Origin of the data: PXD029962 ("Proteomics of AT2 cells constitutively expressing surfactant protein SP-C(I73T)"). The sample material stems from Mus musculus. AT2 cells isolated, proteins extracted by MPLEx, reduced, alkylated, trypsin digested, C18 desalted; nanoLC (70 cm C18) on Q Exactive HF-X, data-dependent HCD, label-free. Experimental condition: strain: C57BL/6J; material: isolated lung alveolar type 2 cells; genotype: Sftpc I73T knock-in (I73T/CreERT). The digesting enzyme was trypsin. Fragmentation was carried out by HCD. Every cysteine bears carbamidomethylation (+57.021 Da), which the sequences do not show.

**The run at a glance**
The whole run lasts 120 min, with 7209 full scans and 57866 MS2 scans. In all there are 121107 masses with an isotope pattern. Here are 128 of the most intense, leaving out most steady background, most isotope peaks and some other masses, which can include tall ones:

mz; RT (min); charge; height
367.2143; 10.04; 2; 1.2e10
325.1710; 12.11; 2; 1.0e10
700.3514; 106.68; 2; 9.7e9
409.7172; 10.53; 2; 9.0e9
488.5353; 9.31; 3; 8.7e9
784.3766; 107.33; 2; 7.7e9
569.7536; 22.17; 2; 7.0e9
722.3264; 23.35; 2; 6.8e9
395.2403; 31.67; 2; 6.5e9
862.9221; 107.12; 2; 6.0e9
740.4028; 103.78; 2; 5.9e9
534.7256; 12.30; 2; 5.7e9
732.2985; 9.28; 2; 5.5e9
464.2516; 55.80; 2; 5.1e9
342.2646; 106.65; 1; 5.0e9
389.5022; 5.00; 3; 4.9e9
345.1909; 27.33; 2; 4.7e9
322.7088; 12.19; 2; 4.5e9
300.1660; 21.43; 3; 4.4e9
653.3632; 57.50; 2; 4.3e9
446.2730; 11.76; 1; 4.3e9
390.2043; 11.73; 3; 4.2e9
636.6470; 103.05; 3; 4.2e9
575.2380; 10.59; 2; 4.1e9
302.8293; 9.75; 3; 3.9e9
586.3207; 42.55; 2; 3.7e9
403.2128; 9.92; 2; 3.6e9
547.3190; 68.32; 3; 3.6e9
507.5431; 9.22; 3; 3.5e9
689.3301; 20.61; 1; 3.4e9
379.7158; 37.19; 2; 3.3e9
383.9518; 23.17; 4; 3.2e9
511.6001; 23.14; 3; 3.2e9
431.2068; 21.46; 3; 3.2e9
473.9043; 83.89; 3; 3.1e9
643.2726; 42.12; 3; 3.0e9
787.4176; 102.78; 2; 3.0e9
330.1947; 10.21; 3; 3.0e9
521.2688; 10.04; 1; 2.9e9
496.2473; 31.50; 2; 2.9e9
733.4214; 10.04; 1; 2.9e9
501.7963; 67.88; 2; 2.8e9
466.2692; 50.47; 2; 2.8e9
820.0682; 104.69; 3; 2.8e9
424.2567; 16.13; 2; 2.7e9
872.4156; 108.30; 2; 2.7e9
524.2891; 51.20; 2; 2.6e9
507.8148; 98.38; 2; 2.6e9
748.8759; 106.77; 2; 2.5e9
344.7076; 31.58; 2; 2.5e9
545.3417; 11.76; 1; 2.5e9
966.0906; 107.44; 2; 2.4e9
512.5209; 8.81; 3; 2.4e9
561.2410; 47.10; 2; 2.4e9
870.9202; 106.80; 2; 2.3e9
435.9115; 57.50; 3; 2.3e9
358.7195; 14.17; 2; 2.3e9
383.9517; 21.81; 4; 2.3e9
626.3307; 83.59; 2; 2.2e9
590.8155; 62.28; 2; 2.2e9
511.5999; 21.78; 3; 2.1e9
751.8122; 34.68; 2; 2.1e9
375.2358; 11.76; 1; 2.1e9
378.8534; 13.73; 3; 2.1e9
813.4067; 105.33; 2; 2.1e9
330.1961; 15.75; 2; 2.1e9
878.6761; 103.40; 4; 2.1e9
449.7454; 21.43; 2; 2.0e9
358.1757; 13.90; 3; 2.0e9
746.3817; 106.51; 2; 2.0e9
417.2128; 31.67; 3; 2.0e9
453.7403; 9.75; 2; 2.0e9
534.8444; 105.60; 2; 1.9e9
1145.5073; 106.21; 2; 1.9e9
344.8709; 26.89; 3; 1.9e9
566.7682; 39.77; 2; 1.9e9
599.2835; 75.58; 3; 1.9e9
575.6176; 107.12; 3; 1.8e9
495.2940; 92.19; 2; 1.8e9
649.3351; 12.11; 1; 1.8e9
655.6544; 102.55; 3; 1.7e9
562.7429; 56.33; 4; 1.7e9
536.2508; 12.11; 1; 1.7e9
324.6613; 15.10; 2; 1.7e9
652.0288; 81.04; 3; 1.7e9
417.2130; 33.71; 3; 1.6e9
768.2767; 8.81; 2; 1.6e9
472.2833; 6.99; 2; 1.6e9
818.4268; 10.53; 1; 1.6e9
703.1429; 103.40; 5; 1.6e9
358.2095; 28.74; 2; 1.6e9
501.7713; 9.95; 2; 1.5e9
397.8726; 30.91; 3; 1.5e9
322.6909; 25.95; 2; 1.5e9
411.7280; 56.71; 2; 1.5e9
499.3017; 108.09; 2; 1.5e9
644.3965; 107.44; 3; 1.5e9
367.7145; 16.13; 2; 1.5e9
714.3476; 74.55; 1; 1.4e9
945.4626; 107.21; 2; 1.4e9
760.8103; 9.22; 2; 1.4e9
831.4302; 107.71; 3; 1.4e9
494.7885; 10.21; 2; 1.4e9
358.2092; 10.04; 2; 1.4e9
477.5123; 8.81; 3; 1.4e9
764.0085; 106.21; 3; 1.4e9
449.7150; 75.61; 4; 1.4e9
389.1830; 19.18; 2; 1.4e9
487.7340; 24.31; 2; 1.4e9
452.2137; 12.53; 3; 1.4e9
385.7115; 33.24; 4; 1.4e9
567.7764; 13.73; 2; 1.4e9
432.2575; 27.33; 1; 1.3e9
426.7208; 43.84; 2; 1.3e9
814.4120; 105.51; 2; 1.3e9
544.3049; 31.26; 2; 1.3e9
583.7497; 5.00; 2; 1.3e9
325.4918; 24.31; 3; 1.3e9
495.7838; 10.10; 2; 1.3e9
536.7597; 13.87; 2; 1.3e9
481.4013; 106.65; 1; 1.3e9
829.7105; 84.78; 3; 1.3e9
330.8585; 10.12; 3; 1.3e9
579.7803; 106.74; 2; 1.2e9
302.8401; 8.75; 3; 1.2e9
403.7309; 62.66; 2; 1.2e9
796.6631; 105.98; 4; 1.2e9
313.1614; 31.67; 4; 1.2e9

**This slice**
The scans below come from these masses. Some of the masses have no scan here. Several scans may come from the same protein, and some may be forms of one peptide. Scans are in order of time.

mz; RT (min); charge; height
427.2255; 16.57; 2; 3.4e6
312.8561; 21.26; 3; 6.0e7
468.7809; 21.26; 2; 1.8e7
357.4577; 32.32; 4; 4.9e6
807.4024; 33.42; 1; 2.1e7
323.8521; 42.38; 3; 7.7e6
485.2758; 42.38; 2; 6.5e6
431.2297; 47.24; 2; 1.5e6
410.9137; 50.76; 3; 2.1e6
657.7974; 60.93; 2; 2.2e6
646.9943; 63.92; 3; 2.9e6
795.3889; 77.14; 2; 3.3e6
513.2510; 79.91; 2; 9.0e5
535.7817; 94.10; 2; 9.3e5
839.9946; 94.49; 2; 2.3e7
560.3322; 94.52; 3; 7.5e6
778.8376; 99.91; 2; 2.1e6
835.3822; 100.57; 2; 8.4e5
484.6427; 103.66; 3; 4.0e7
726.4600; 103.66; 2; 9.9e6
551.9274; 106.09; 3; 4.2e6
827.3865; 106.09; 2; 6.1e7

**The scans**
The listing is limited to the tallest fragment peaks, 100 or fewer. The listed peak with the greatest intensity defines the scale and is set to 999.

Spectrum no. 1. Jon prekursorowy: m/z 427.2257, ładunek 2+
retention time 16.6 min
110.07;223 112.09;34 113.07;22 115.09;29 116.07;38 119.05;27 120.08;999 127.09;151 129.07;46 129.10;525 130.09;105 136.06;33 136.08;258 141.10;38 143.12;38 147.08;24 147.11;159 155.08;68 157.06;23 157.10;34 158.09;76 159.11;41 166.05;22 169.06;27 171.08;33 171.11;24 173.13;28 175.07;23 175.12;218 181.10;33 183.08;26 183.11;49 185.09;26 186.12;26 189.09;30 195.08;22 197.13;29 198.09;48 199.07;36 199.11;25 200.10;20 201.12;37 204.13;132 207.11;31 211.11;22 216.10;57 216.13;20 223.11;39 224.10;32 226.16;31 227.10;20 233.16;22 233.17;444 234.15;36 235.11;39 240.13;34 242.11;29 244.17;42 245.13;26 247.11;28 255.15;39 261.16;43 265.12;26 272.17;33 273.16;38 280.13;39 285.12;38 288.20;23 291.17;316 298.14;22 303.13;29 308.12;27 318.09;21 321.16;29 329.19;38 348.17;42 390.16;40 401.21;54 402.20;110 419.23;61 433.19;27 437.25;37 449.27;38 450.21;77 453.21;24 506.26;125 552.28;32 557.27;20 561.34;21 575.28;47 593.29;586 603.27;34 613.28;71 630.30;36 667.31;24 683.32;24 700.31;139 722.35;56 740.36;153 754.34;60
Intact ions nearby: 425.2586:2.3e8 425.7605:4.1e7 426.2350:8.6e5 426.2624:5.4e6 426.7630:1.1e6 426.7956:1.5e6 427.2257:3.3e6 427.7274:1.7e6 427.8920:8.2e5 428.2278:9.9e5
Best match: LFSSQSGK [0.99]
Fragment assignments:
147.11 → y1
204.13 → y2
291.17 → y3
419.23 → y4
506.26 → y5
593.29 → y6
740.36 → y7
261.16 → b2
129.10 → y1-H2O
130.09 → y1-NH3
186.12 → y2-H2O
273.16 → y3-H2O
401.21 → y4-H2O
402.20 → y4-NH3
575.28 → y6-H2O
722.35 → y7-H2O
233.17 → a2
147.08 → internal-SS-CO
157.06 → internal-SS-H2O
175.07 → internal-SS
198.09 → internal-SQ-H2O
207.11 → internal-FS-CO
216.10 → internal-SQ
235.11 → internal-FS
285.12 → internal-SSQ-H2O
303.13 → internal-SSQ
390.16 → internal-SSQS
120.08 → imm F
Apparently also in the isolation window: VSDDVYR, charge 2, m/z 427.21; its peaks: y1 175.12, y3 437.25, y4 552.28, y5 667.31, y6 754.34

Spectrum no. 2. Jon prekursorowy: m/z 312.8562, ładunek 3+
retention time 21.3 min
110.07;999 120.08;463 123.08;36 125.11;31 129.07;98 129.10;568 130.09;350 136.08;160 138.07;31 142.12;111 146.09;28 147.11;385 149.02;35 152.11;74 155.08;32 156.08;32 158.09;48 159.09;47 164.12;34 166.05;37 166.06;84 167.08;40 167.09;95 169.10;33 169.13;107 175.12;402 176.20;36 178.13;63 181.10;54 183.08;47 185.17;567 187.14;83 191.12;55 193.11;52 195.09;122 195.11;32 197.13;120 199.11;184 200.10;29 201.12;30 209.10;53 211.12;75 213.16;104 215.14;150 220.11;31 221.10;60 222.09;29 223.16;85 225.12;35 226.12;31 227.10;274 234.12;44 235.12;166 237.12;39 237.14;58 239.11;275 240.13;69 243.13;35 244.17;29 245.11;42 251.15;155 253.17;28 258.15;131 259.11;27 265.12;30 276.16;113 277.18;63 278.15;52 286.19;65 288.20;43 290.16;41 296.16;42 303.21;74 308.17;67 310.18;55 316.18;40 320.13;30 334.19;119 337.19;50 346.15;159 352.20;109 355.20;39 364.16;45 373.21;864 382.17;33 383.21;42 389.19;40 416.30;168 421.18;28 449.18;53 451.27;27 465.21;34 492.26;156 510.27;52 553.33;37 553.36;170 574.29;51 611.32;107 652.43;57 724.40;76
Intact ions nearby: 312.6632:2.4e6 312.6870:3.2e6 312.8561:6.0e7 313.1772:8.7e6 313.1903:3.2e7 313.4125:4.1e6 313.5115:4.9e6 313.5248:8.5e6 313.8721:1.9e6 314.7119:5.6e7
Best match: LVLTHPEK [0.99]
Fragment assignments:
147.11 → y1
276.16 → y2
373.21 → y3
510.27 → y4
611.32 → y5
724.40 → y6
213.16 → b2
129.10 → y1-H2O
130.09 → y1-NH3
258.15 → y2-H2O
355.20 → y3-H2O
492.26 → y4-H2O
185.17 → a2
334.19 → internal-LTH-H2O
346.15 → internal-HPE-H2O
352.20 → internal-LTH
364.16 → internal-HPE
451.27 → internal-VLTH
465.21 → internal-THPE
110.07 → imm H

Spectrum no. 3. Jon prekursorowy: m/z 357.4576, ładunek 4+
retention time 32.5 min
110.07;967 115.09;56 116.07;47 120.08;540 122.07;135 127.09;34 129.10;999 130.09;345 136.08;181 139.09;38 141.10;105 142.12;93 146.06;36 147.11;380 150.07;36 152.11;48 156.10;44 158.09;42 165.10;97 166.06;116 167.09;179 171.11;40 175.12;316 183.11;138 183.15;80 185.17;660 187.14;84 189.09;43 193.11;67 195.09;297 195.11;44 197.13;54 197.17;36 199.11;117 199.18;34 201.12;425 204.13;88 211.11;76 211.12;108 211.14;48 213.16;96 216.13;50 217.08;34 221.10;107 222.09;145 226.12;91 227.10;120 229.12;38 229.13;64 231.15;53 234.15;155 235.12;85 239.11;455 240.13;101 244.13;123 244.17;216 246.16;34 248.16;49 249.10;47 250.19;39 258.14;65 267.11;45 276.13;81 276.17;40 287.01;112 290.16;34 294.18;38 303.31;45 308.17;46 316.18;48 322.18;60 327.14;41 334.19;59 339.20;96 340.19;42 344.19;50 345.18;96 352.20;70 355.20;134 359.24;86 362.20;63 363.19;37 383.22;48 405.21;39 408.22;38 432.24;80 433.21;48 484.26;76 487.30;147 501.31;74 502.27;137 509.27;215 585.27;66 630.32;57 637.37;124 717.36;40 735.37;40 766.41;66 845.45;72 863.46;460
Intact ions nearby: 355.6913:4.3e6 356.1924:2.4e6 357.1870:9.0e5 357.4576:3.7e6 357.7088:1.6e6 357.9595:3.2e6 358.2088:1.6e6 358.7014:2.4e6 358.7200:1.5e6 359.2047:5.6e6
Compared with scan 2, the neutral mass is about 490.25 Da heavier. The peaks in common include scan 2's b2 and y1. Moved by the same mass: scan 2's y2 to 766.41 (y6 here), y3 to 863.46 (y7 here).
Best match: LVLTHPEKFQSK [0.99]
Fragment assignments:
147.11 → y1
234.15 → y2
362.20 → y3
509.27 → y4
637.37 → y5
766.41 → y6
863.46 → y7
432.24 → y7++
213.16 → b2
129.10 → y1-H2O
130.09 → y1-NH3
216.13 → y2-H2O
344.19 → y3-H2O
345.18 → y3-NH3
845.45 → y7-H2O
185.17 → a2
334.19 → internal-LTH-H2O
352.20 → internal-LTH
355.20 → internal-PEK
405.21 → internal-EKF
502.27 → internal-PEKF
630.32 → internal-PEKFQ
717.36 → internal-PEKFQS
110.07 → imm H
120.08 → imm F

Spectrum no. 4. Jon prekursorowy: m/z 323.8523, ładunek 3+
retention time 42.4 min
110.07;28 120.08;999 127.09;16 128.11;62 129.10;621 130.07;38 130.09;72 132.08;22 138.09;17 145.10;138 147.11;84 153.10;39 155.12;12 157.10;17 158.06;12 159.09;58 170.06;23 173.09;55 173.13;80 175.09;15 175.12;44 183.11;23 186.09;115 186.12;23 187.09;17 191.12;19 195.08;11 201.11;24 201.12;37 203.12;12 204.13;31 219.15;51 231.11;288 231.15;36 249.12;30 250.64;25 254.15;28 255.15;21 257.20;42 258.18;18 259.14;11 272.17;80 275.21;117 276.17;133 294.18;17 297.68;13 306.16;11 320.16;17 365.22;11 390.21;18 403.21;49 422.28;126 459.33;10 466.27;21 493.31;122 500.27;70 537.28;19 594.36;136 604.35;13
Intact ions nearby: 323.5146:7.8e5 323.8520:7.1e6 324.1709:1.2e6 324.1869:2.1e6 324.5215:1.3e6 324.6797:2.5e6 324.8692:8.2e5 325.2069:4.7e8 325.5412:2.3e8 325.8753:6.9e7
Best match: EFVTAFKK [0.99]
Fragment assignments:
147.11 → y1
275.21 → y2
422.28 → y3
493.31 → y4
594.36 → y5
297.68 → y5++
129.10 → y1-H2O
130.09 → y1-NH3
257.20 → y2-H2O
258.18 → y2-NH3
403.21 → b7-H2O++
249.12 → a2
145.10 → internal-TA-CO
173.09 → internal-TA
173.13 → internal-VT-CO
183.11 → internal-VT-H2O
201.12 → internal-VT
276.17 → internal-FK
320.16 → internal-TAF
120.08 → imm F

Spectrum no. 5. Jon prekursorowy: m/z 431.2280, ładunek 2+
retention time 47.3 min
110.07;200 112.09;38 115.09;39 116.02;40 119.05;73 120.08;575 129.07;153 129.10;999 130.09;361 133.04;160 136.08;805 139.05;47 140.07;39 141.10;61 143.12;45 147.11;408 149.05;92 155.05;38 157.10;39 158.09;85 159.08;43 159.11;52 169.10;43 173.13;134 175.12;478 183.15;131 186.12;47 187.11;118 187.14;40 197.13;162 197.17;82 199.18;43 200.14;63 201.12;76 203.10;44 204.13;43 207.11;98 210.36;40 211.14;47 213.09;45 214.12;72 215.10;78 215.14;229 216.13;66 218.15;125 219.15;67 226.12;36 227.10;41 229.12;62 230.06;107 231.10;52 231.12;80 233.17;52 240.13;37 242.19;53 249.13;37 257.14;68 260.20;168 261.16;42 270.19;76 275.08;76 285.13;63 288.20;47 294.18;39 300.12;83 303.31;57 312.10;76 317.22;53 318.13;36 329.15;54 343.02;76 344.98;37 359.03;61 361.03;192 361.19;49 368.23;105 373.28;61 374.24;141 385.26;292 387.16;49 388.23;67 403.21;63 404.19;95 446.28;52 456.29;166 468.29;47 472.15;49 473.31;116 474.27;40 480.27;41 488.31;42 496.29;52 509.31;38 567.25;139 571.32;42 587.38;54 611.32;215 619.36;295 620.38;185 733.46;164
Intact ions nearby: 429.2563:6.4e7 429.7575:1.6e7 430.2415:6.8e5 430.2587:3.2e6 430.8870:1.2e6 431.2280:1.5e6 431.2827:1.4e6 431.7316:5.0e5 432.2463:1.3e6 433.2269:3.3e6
Best match: CNVDLLK [0.90]
Fragment assignments:
147.11 → y1
260.20 → y2
373.28 → y3
488.31 → y4
587.38 → y5
275.08 → b2
129.10 → y1-H2O
130.09 → y1-NH3
242.19 → y2-H2O
472.15 → b4-NH3
133.04 → a1
Apparently also in the isolation window: RLPEDLYNDR, charge 3, m/z 430.89; its peaks: y1 175.12, b2 270.19, y3 404.19, b4 496.29, y4 567.25, b5 611.32

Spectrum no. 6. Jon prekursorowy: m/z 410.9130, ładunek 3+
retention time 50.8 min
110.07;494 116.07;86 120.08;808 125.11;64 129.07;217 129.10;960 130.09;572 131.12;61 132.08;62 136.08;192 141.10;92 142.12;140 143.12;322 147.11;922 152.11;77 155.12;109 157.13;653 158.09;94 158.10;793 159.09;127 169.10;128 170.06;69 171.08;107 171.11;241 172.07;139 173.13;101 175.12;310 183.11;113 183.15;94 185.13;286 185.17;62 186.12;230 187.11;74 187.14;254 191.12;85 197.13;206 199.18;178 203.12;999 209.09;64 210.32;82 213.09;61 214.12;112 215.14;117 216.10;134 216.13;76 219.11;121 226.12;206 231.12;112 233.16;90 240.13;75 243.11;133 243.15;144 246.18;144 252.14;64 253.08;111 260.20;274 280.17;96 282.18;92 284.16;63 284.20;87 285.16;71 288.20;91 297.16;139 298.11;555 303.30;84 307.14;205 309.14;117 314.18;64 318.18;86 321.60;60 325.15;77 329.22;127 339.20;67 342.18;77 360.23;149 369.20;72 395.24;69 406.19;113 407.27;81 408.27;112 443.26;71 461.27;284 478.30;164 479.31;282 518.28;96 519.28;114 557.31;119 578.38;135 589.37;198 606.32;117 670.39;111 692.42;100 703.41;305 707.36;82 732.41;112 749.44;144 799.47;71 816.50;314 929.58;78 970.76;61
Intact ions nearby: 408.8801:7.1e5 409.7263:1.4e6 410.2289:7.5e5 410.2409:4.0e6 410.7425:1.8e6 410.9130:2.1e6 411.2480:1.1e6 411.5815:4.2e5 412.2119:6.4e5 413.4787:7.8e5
Best match: MVALLNKTNVK [0.99]
Fragment assignments:
147.11 → y1
246.18 → y2
360.23 → y3
461.27 → y4
589.37 → y5
703.41 → y6
816.50 → y7
929.58 → y8
231.12 → b2
129.10 → y1-H2O
130.09 → y1-NH3
443.26 → y4-H2O
799.47 → y7-NH3
203.12 → a2
284.20 → internal-VAL
Apparently also in the isolation window: AGNVAFLK, charge 2, m/z 410.24; its peaks: b2 129.07, b3 243.11, y2 260.20, b4 342.18, y3 407.27, y4 478.30

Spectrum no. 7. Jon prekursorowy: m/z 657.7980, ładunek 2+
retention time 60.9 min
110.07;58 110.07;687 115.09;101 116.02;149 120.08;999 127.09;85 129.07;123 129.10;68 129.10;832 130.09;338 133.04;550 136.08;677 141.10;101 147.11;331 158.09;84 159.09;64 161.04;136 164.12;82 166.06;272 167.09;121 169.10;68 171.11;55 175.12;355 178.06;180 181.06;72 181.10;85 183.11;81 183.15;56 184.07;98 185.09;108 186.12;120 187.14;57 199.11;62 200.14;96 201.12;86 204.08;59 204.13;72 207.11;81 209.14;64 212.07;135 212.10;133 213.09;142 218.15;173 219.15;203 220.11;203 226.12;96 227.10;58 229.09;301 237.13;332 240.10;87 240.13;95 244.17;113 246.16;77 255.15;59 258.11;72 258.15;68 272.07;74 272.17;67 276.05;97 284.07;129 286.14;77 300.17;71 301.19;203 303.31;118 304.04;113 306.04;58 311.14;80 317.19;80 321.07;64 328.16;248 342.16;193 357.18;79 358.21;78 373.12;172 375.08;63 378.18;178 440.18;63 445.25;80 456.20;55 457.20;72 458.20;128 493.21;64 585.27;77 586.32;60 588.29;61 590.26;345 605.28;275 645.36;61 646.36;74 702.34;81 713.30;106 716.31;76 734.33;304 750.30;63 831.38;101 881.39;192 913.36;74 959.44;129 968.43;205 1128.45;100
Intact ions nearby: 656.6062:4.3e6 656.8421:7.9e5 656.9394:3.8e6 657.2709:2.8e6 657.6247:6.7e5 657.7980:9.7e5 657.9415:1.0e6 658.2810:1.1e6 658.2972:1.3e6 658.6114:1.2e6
Best match: not identified

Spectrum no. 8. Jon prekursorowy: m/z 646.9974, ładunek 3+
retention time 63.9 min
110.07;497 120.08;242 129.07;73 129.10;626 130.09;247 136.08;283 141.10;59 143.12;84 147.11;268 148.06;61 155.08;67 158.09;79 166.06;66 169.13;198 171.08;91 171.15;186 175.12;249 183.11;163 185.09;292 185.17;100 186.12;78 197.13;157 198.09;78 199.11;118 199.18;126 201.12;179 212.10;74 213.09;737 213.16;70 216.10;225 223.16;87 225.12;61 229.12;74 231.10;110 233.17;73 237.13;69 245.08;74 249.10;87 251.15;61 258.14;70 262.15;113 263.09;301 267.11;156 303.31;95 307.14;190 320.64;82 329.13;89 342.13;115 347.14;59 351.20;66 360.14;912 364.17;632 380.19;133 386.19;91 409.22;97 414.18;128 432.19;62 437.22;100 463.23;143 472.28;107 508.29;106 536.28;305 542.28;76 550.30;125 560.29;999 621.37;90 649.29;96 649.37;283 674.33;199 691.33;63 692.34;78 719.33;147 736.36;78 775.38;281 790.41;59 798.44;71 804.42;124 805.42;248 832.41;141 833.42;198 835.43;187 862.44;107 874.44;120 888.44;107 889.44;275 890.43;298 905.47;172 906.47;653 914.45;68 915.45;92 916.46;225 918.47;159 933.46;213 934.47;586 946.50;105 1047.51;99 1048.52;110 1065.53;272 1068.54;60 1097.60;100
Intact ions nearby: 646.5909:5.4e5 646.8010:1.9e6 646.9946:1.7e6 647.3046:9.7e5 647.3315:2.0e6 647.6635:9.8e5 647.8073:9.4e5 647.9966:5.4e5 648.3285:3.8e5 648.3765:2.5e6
Best match: VGIEHIGETEVTNPVGCK [0.90]
Fragment assignments:
147.11 → y1
307.14 → y2
364.17 → y3
463.23 → y4
560.29 → y5
674.33 → y6
775.38 → y7
874.44 → y8
536.28 → b5
649.37 → b6
835.43 → b8
1065.53 → b10
130.09 → y1-NH3
347.14 → y3-NH3
918.47 → b9-H2O
1047.51 → b10-H2O
129.10 → a2
508.29 → a5
621.37 → a6
342.13 → internal-ETE-H2O
360.14 → internal-ETE
380.19 → internal-IEH
414.18 → internal-PVGC
437.22 → internal-GIEH
110.07 → imm H
1048.52 → b10-H2O 13C

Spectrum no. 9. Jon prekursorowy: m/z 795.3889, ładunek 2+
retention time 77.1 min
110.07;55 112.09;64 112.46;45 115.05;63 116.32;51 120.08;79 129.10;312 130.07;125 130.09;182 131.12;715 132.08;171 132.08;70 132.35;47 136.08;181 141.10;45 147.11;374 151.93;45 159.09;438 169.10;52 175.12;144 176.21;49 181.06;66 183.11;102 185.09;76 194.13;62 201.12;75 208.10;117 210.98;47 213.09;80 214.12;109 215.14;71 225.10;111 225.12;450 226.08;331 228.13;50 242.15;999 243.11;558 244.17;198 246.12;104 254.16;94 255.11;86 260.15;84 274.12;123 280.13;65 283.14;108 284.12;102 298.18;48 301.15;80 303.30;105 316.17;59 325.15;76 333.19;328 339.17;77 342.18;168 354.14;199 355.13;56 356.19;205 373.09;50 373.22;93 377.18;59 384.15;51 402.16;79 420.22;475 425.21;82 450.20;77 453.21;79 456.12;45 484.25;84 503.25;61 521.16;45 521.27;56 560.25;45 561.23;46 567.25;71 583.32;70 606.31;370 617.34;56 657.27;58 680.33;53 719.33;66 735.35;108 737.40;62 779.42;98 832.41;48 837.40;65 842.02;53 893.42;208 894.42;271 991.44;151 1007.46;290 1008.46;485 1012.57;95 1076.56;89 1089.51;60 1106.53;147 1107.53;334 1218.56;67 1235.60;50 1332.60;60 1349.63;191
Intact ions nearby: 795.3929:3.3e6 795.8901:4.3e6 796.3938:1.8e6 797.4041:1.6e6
Best match: LQNQVNGTEWSWK [0.99]
Fragment assignments:
147.11 → y1
333.19 → y2
420.22 → y3
606.31 → y4
735.35 → y5
893.42 → y7
1007.46 → y8
1106.53 → y9
242.15 → b2
356.19 → b3
484.25 → b4
583.32 → b5
129.10 → y1-H2O
130.09 → y1-NH3
316.17 → y2-NH3
1089.51 → y9-NH3
225.12 → b2-NH3
339.17 → b3-NH3
342.18 → internal-NQV
402.16 → internal-NGTE
159.09 → imm W
Apparently also in the isolation window: VNSVNPTVVLTDM(+15.99)GK, charge 2, m/z 795.41; its peaks: b2 214.12, b3 301.15, y5 567.25, y6 680.33, y10 1076.56

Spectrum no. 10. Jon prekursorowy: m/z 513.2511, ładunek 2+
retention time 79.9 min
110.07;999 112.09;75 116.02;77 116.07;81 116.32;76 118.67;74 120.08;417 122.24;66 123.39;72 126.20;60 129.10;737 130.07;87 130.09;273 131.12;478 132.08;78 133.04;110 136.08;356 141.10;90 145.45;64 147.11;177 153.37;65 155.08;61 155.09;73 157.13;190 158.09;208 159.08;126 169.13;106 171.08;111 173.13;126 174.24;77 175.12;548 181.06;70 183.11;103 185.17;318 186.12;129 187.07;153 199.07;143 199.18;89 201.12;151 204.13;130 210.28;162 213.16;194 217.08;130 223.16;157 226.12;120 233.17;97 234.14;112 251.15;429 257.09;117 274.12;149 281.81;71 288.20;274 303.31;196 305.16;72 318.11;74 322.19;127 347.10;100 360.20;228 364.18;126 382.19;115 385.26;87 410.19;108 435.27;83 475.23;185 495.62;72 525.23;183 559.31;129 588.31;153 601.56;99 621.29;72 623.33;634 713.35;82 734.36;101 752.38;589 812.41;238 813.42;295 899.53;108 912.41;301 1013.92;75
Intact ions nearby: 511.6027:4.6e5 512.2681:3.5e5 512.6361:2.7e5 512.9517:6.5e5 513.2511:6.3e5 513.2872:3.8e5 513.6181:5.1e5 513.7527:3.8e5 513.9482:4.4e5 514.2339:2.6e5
Best match: LCEGMLFR [0.99]
Fragment assignments:
175.12 → y1
322.19 → y2
435.27 → y3
623.33 → y5
752.38 → y6
912.41 → y7
274.12 → b2
158.09 → y1-NH3
305.16 → y2-NH3
734.36 → y6-H2O
318.11 → internal-EGM
347.10 → internal-CEG
112.09 → imm R-NH3
120.08 → imm F
133.04 → imm C(cam)

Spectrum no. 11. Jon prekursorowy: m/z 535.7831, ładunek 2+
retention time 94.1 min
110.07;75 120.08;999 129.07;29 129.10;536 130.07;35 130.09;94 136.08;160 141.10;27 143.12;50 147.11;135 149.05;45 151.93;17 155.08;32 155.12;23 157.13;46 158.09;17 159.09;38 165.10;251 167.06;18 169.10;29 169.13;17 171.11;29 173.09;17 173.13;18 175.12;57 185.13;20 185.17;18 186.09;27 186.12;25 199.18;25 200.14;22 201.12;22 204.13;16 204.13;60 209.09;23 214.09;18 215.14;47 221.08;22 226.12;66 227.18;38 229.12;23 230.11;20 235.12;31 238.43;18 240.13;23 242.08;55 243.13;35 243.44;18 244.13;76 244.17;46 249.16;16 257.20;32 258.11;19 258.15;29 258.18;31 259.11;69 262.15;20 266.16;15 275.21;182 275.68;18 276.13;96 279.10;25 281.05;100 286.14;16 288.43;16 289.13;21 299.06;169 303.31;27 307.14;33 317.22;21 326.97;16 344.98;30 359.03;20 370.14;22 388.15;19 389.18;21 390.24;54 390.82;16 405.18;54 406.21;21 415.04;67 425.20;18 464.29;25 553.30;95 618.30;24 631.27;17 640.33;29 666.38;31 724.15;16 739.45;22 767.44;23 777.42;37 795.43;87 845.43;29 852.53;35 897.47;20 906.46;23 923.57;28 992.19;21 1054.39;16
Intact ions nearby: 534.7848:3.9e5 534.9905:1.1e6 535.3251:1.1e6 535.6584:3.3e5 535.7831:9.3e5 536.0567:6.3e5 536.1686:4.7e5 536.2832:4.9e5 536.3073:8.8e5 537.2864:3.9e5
Best match: FQEIYDKK [0.99]
Fragment assignments:
147.11 → y1
275.21 → y2
390.24 → y3
553.30 → y4
666.38 → y5
795.43 → y6
276.13 → b2
405.18 → b3
129.10 → y1-H2O
130.09 → y1-NH3
257.20 → y2-H2O
258.18 → y2-NH3
777.42 → y6-H2O
906.46 → y7-NH3
259.11 → b2-NH3
388.15 → b3-NH3
120.08 → imm F
136.08 → imm Y

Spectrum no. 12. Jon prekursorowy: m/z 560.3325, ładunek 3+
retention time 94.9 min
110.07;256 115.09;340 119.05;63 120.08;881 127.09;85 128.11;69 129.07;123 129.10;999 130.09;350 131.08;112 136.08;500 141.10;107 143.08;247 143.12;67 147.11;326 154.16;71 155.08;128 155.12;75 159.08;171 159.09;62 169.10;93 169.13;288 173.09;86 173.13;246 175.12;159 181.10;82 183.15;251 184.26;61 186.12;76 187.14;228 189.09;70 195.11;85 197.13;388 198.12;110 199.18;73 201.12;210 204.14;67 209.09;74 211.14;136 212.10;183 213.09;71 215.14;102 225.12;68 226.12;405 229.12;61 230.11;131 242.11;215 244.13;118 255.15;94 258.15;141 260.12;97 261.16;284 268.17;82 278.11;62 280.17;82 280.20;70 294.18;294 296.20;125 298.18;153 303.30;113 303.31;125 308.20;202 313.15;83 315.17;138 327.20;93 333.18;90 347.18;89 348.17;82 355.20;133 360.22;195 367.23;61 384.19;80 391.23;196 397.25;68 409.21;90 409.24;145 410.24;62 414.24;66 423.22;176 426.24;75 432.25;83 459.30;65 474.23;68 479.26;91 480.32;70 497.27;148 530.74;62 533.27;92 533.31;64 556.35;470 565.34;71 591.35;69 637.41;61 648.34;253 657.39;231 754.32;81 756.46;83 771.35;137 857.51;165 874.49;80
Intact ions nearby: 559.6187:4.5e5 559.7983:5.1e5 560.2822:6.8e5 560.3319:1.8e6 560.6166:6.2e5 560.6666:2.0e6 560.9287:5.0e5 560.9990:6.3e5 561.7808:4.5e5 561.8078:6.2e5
Best match: AASATLPPITVTPVVNK [0.99]
Fragment assignments:
147.11 → y1
261.16 → y2
131.08 → y2++
360.22 → y3
459.30 → y4
556.35 → y5
657.39 → y6
756.46 → y7
857.51 → y8
143.08 → b2
230.11 → b3
129.10 → y1-H2O
130.09 → y1-NH3
244.13 → y2-NH3
212.10 → b3-H2O
384.19 → b5-H2O
497.27 → b6-H2O
115.09 → a2
242.11 → internal-SAT-H2O
260.12 → internal-SAT
280.17 → internal-VTP-H2O
296.20 → internal-PVV
298.18 → internal-VTP
308.20 → internal-LPP
397.25 → internal-VTPV
409.24 → internal-TLPP
410.24 → internal-PVVN

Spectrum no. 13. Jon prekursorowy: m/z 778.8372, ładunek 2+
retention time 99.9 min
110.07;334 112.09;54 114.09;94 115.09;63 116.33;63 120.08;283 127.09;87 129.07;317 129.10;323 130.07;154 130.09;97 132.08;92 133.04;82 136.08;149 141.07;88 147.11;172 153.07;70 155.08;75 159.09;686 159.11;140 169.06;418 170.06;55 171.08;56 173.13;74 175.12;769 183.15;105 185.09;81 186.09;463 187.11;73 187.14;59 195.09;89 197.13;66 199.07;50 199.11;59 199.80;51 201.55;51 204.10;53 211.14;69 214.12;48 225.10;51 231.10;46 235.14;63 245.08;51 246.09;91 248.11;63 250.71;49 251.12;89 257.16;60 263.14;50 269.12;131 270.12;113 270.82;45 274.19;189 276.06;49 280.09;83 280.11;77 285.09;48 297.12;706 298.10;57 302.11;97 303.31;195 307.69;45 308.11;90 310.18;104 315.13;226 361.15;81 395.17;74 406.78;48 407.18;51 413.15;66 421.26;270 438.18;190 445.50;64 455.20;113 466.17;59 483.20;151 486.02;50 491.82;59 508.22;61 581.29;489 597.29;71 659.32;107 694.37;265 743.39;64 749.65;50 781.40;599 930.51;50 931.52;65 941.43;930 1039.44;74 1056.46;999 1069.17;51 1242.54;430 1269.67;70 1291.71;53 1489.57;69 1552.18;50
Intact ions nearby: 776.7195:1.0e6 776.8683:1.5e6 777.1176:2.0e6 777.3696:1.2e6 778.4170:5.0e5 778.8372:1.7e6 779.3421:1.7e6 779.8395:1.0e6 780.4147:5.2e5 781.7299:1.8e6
Best match: EGQWDCSLCFVR [0.99]
Fragment assignments:
175.12 → y1
274.19 → y2
421.26 → y3
581.29 → y4
694.37 → y5
781.40 → y6
941.43 → y7
1056.46 → y8
1242.54 → y9
315.13 → b3
257.16 → y2-NH3
1039.44 → y8-NH3
169.06 → b2-H2O
297.12 → b3-H2O
298.10 → b3-NH3
483.20 → b4-H2O
186.09 → internal-GQ
276.06 → internal-DC
280.11 → internal-CF-CO
302.11 → internal-WD
308.11 → internal-CF
361.15 → internal-CSL
407.18 → internal-CFV
112.09 → imm R-NH3
120.08 → imm F
133.04 → imm C(cam)
159.09 → imm W

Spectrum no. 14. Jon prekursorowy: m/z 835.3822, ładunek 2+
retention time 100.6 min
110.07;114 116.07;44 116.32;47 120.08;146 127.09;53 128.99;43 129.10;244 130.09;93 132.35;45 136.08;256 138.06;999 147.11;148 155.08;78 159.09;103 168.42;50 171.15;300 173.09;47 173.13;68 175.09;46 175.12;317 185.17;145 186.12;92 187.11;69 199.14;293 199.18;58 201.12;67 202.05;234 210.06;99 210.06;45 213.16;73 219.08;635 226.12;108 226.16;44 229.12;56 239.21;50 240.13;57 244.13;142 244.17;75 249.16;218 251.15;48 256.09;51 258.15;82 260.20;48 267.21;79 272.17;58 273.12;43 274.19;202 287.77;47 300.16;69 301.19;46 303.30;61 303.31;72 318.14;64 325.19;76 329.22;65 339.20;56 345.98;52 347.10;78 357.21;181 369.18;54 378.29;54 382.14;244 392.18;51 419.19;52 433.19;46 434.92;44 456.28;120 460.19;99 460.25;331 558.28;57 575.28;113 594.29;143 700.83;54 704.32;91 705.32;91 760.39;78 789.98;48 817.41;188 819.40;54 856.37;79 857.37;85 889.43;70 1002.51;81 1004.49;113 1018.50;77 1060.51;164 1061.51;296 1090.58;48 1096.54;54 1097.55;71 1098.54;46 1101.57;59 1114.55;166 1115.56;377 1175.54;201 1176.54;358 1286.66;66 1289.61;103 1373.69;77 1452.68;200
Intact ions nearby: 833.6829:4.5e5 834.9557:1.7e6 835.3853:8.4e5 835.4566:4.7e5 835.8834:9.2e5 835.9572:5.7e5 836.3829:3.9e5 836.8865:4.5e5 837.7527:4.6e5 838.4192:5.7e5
Best match: AM(+15.99)YIDGWIEDGEVR [0.99]
Fragment assignments:
175.12 → y1
274.19 → y2
460.25 → y4
575.28 → y5
704.32 → y6
817.41 → y7
1060.51 → y9
1175.54 → y10
219.08 → b2
382.14 → b3
155.08 → b2-CH4SO
318.14 → b3-CH4SO
392.18 → internal-YID
136.08 → imm Y
159.09 → imm W

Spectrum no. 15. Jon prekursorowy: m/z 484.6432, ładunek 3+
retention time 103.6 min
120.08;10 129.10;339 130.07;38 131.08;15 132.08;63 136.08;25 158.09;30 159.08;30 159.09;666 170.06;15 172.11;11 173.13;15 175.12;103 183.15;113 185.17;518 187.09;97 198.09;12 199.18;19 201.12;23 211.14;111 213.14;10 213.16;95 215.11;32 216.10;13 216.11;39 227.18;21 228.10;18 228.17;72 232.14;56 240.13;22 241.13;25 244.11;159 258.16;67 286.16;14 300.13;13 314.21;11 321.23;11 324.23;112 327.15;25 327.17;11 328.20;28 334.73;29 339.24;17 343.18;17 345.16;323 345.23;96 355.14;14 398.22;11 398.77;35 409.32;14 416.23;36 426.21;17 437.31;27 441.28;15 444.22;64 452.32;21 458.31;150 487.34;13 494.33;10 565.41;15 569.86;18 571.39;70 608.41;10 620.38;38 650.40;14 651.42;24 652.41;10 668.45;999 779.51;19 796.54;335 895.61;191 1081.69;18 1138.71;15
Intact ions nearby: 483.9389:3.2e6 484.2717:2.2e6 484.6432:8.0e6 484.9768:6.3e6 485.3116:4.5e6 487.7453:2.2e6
Best match: LVTGWVKPIIIGR [0.99]
Fragment assignments:
175.12 → y1
232.14 → y2
345.23 → y3
458.31 → y4
571.39 → y5
668.45 → y6
334.73 → y6++
796.54 → y7
398.77 → y7++
895.61 → y8
1081.69 → y9
1138.71 → y10
569.86 → y10++
620.38 → y11++
213.16 → b2
314.21 → b3
158.09 → y1-NH3
215.11 → y2-NH3
328.20 → y3-NH3
441.28 → y4-NH3
651.42 → y6-NH3
779.51 → y7-NH3
185.17 → a2
131.08 → internal-TG-CO
159.08 → internal-TG
173.13 → internal-VT-CO
183.15 → internal-PI-CO
199.18 → internal-II-CO
201.12 → internal-VT
211.14 → internal-PI
216.11 → internal-GW-CO
227.18 → internal-II
228.17 → internal-VK
244.11 → internal-GW
258.16 → internal-WV-CO
286.16 → internal-WV
324.23 → internal-PII
327.15 → internal-TGW-H2O
339.24 → internal-KPI
343.18 → internal-GWV
345.16 → internal-TGW
437.31 → internal-PIII
444.22 → internal-VTGW
452.32 → internal-KPII
494.33 → internal-PIIIG
159.09 → imm W

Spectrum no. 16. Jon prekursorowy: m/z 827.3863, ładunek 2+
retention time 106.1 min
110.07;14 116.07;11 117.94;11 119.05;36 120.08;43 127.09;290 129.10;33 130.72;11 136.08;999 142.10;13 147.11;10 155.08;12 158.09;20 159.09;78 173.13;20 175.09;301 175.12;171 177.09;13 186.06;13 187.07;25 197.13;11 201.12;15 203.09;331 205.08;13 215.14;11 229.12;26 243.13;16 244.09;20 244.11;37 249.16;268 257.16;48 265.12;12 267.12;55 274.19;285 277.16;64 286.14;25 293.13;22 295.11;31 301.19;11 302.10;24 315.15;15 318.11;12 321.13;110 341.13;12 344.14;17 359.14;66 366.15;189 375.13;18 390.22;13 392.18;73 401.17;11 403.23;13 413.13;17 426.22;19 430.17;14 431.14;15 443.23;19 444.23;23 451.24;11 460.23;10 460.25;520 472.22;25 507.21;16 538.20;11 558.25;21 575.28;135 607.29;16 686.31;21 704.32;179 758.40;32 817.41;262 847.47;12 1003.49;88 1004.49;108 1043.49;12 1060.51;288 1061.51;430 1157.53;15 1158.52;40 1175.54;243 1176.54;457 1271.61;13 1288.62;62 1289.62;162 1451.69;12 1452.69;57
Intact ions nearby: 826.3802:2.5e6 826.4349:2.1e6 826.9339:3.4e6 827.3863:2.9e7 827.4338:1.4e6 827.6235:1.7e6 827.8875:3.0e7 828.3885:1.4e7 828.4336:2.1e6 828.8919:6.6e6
Against scan 14, the neutral mass is about 15.99 Da lighter. The peaks in common include that scan's y1, y2, y4, y5, y6, y7, y9 and y10. Moved by the same mass: scan 14's b2 to 203.09, b3 to 366.15.
Best match: AMYIDGWIEDGEVR [0.99]
Fragment assignments:
175.12 → y1
274.19 → y2
403.23 → y3
460.25 → y4
575.28 → y5
704.32 → y6
817.41 → y7
1003.49 → y8
1060.51 → y9
1175.54 → y10
1288.62 → y11
1451.69 → y12
203.09 → b2
366.15 → b3
158.09 → y1-NH3
257.16 → y2-NH3
443.23 → y4-NH3
558.25 → y5-NH3
686.31 → y6-H2O
1157.53 → y10-H2O
175.09 → a2
187.07 → internal-GE
201.12 → internal-ID-CO
215.14 → internal-IE-CO
229.12 → internal-ID
243.13 → internal-IE
244.11 → internal-GW
249.16 → internal-YI-CO
267.12 → internal-MY-CO
277.16 → internal-YI
286.14 → internal-IDG
295.11 → internal-MY
302.10 → internal-EDG
359.14 → internal-DGW
392.18 → internal-YID
401.17 → internal-DGEV
431.14 → internal-EDGE
472.22 → internal-IDGW
136.08 → imm Y
159.09 → imm W
1004.49 → y8 13C

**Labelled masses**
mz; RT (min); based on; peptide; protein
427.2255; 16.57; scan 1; LFSSQSGK; Ranbp2
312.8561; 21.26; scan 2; LVLTHPEK; Pdia4
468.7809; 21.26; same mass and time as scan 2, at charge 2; LVLTHPEK; Pdia4
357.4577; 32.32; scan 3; LVLTHPEKFQSK; Pdia4
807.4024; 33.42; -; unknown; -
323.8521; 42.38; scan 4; EFVTAFKK; Pdia4
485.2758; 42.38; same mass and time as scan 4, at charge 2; EFVTAFKK; Pdia4
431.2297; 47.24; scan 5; CNVDLLK; Cnot7 (or a close relative)
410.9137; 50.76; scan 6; MVALLNKTNVK; Ctnnb1
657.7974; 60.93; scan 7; unknown; -
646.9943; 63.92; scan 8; VGIEHIGETEVTNPVGCK; Ranbp2
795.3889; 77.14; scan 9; LQNQVNGTEWSWK; Xpo1
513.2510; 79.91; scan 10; LCEGMLFR; Elmo3
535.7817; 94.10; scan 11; FQEIYDKK; Idh1
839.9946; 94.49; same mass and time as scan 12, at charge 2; AASATLPPITVTPVVNK; Clca1
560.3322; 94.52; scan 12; AASATLPPITVTPVVNK; Clca1
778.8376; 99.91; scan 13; EGQWDCSLCFVR; Ranbp2
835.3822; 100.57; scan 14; AM(+15.99)YIDGWIEDGEVR; Clca1
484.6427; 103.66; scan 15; LVTGWVKPIIIGR; Idh1
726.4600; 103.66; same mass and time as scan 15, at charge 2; LVTGWVKPIIIGR; Idh1
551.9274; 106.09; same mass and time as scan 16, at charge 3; AMYIDGWIEDGEVR; Clca1
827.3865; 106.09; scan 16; AMYIDGWIEDGEVR; Clca1

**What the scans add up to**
- Scans 1, 8 and 13: 3 peptides of E3 SUMO-protein ligase RanBP2 (Ranbp2, Q9ERU9). These scans cover residues 1559-1570, 1815-1822 and 2610-2627 of its 3053 residues.
- Scans 2, 3 and 4: 3 peptides of Protein disulfide-isomerase A4 (Pdia4, P08003). These scans cover residues 348-359 and 493-500 of its 638 residues.
- Scans 11 and 15: 2 peptides of Isocitrate dehydrogenase [NADP] cytoplasmic (Idh1, O88844). These scans cover residues 120-132 and 227-234 of its 414 residues.
- Scans 12, 14 and 16: 2 peptides of Calcium-activated chloride channel regulator 1 (Clca1, Q9D7Z6). These scans cover residues 584-600 and 696-709 of its 913 residues.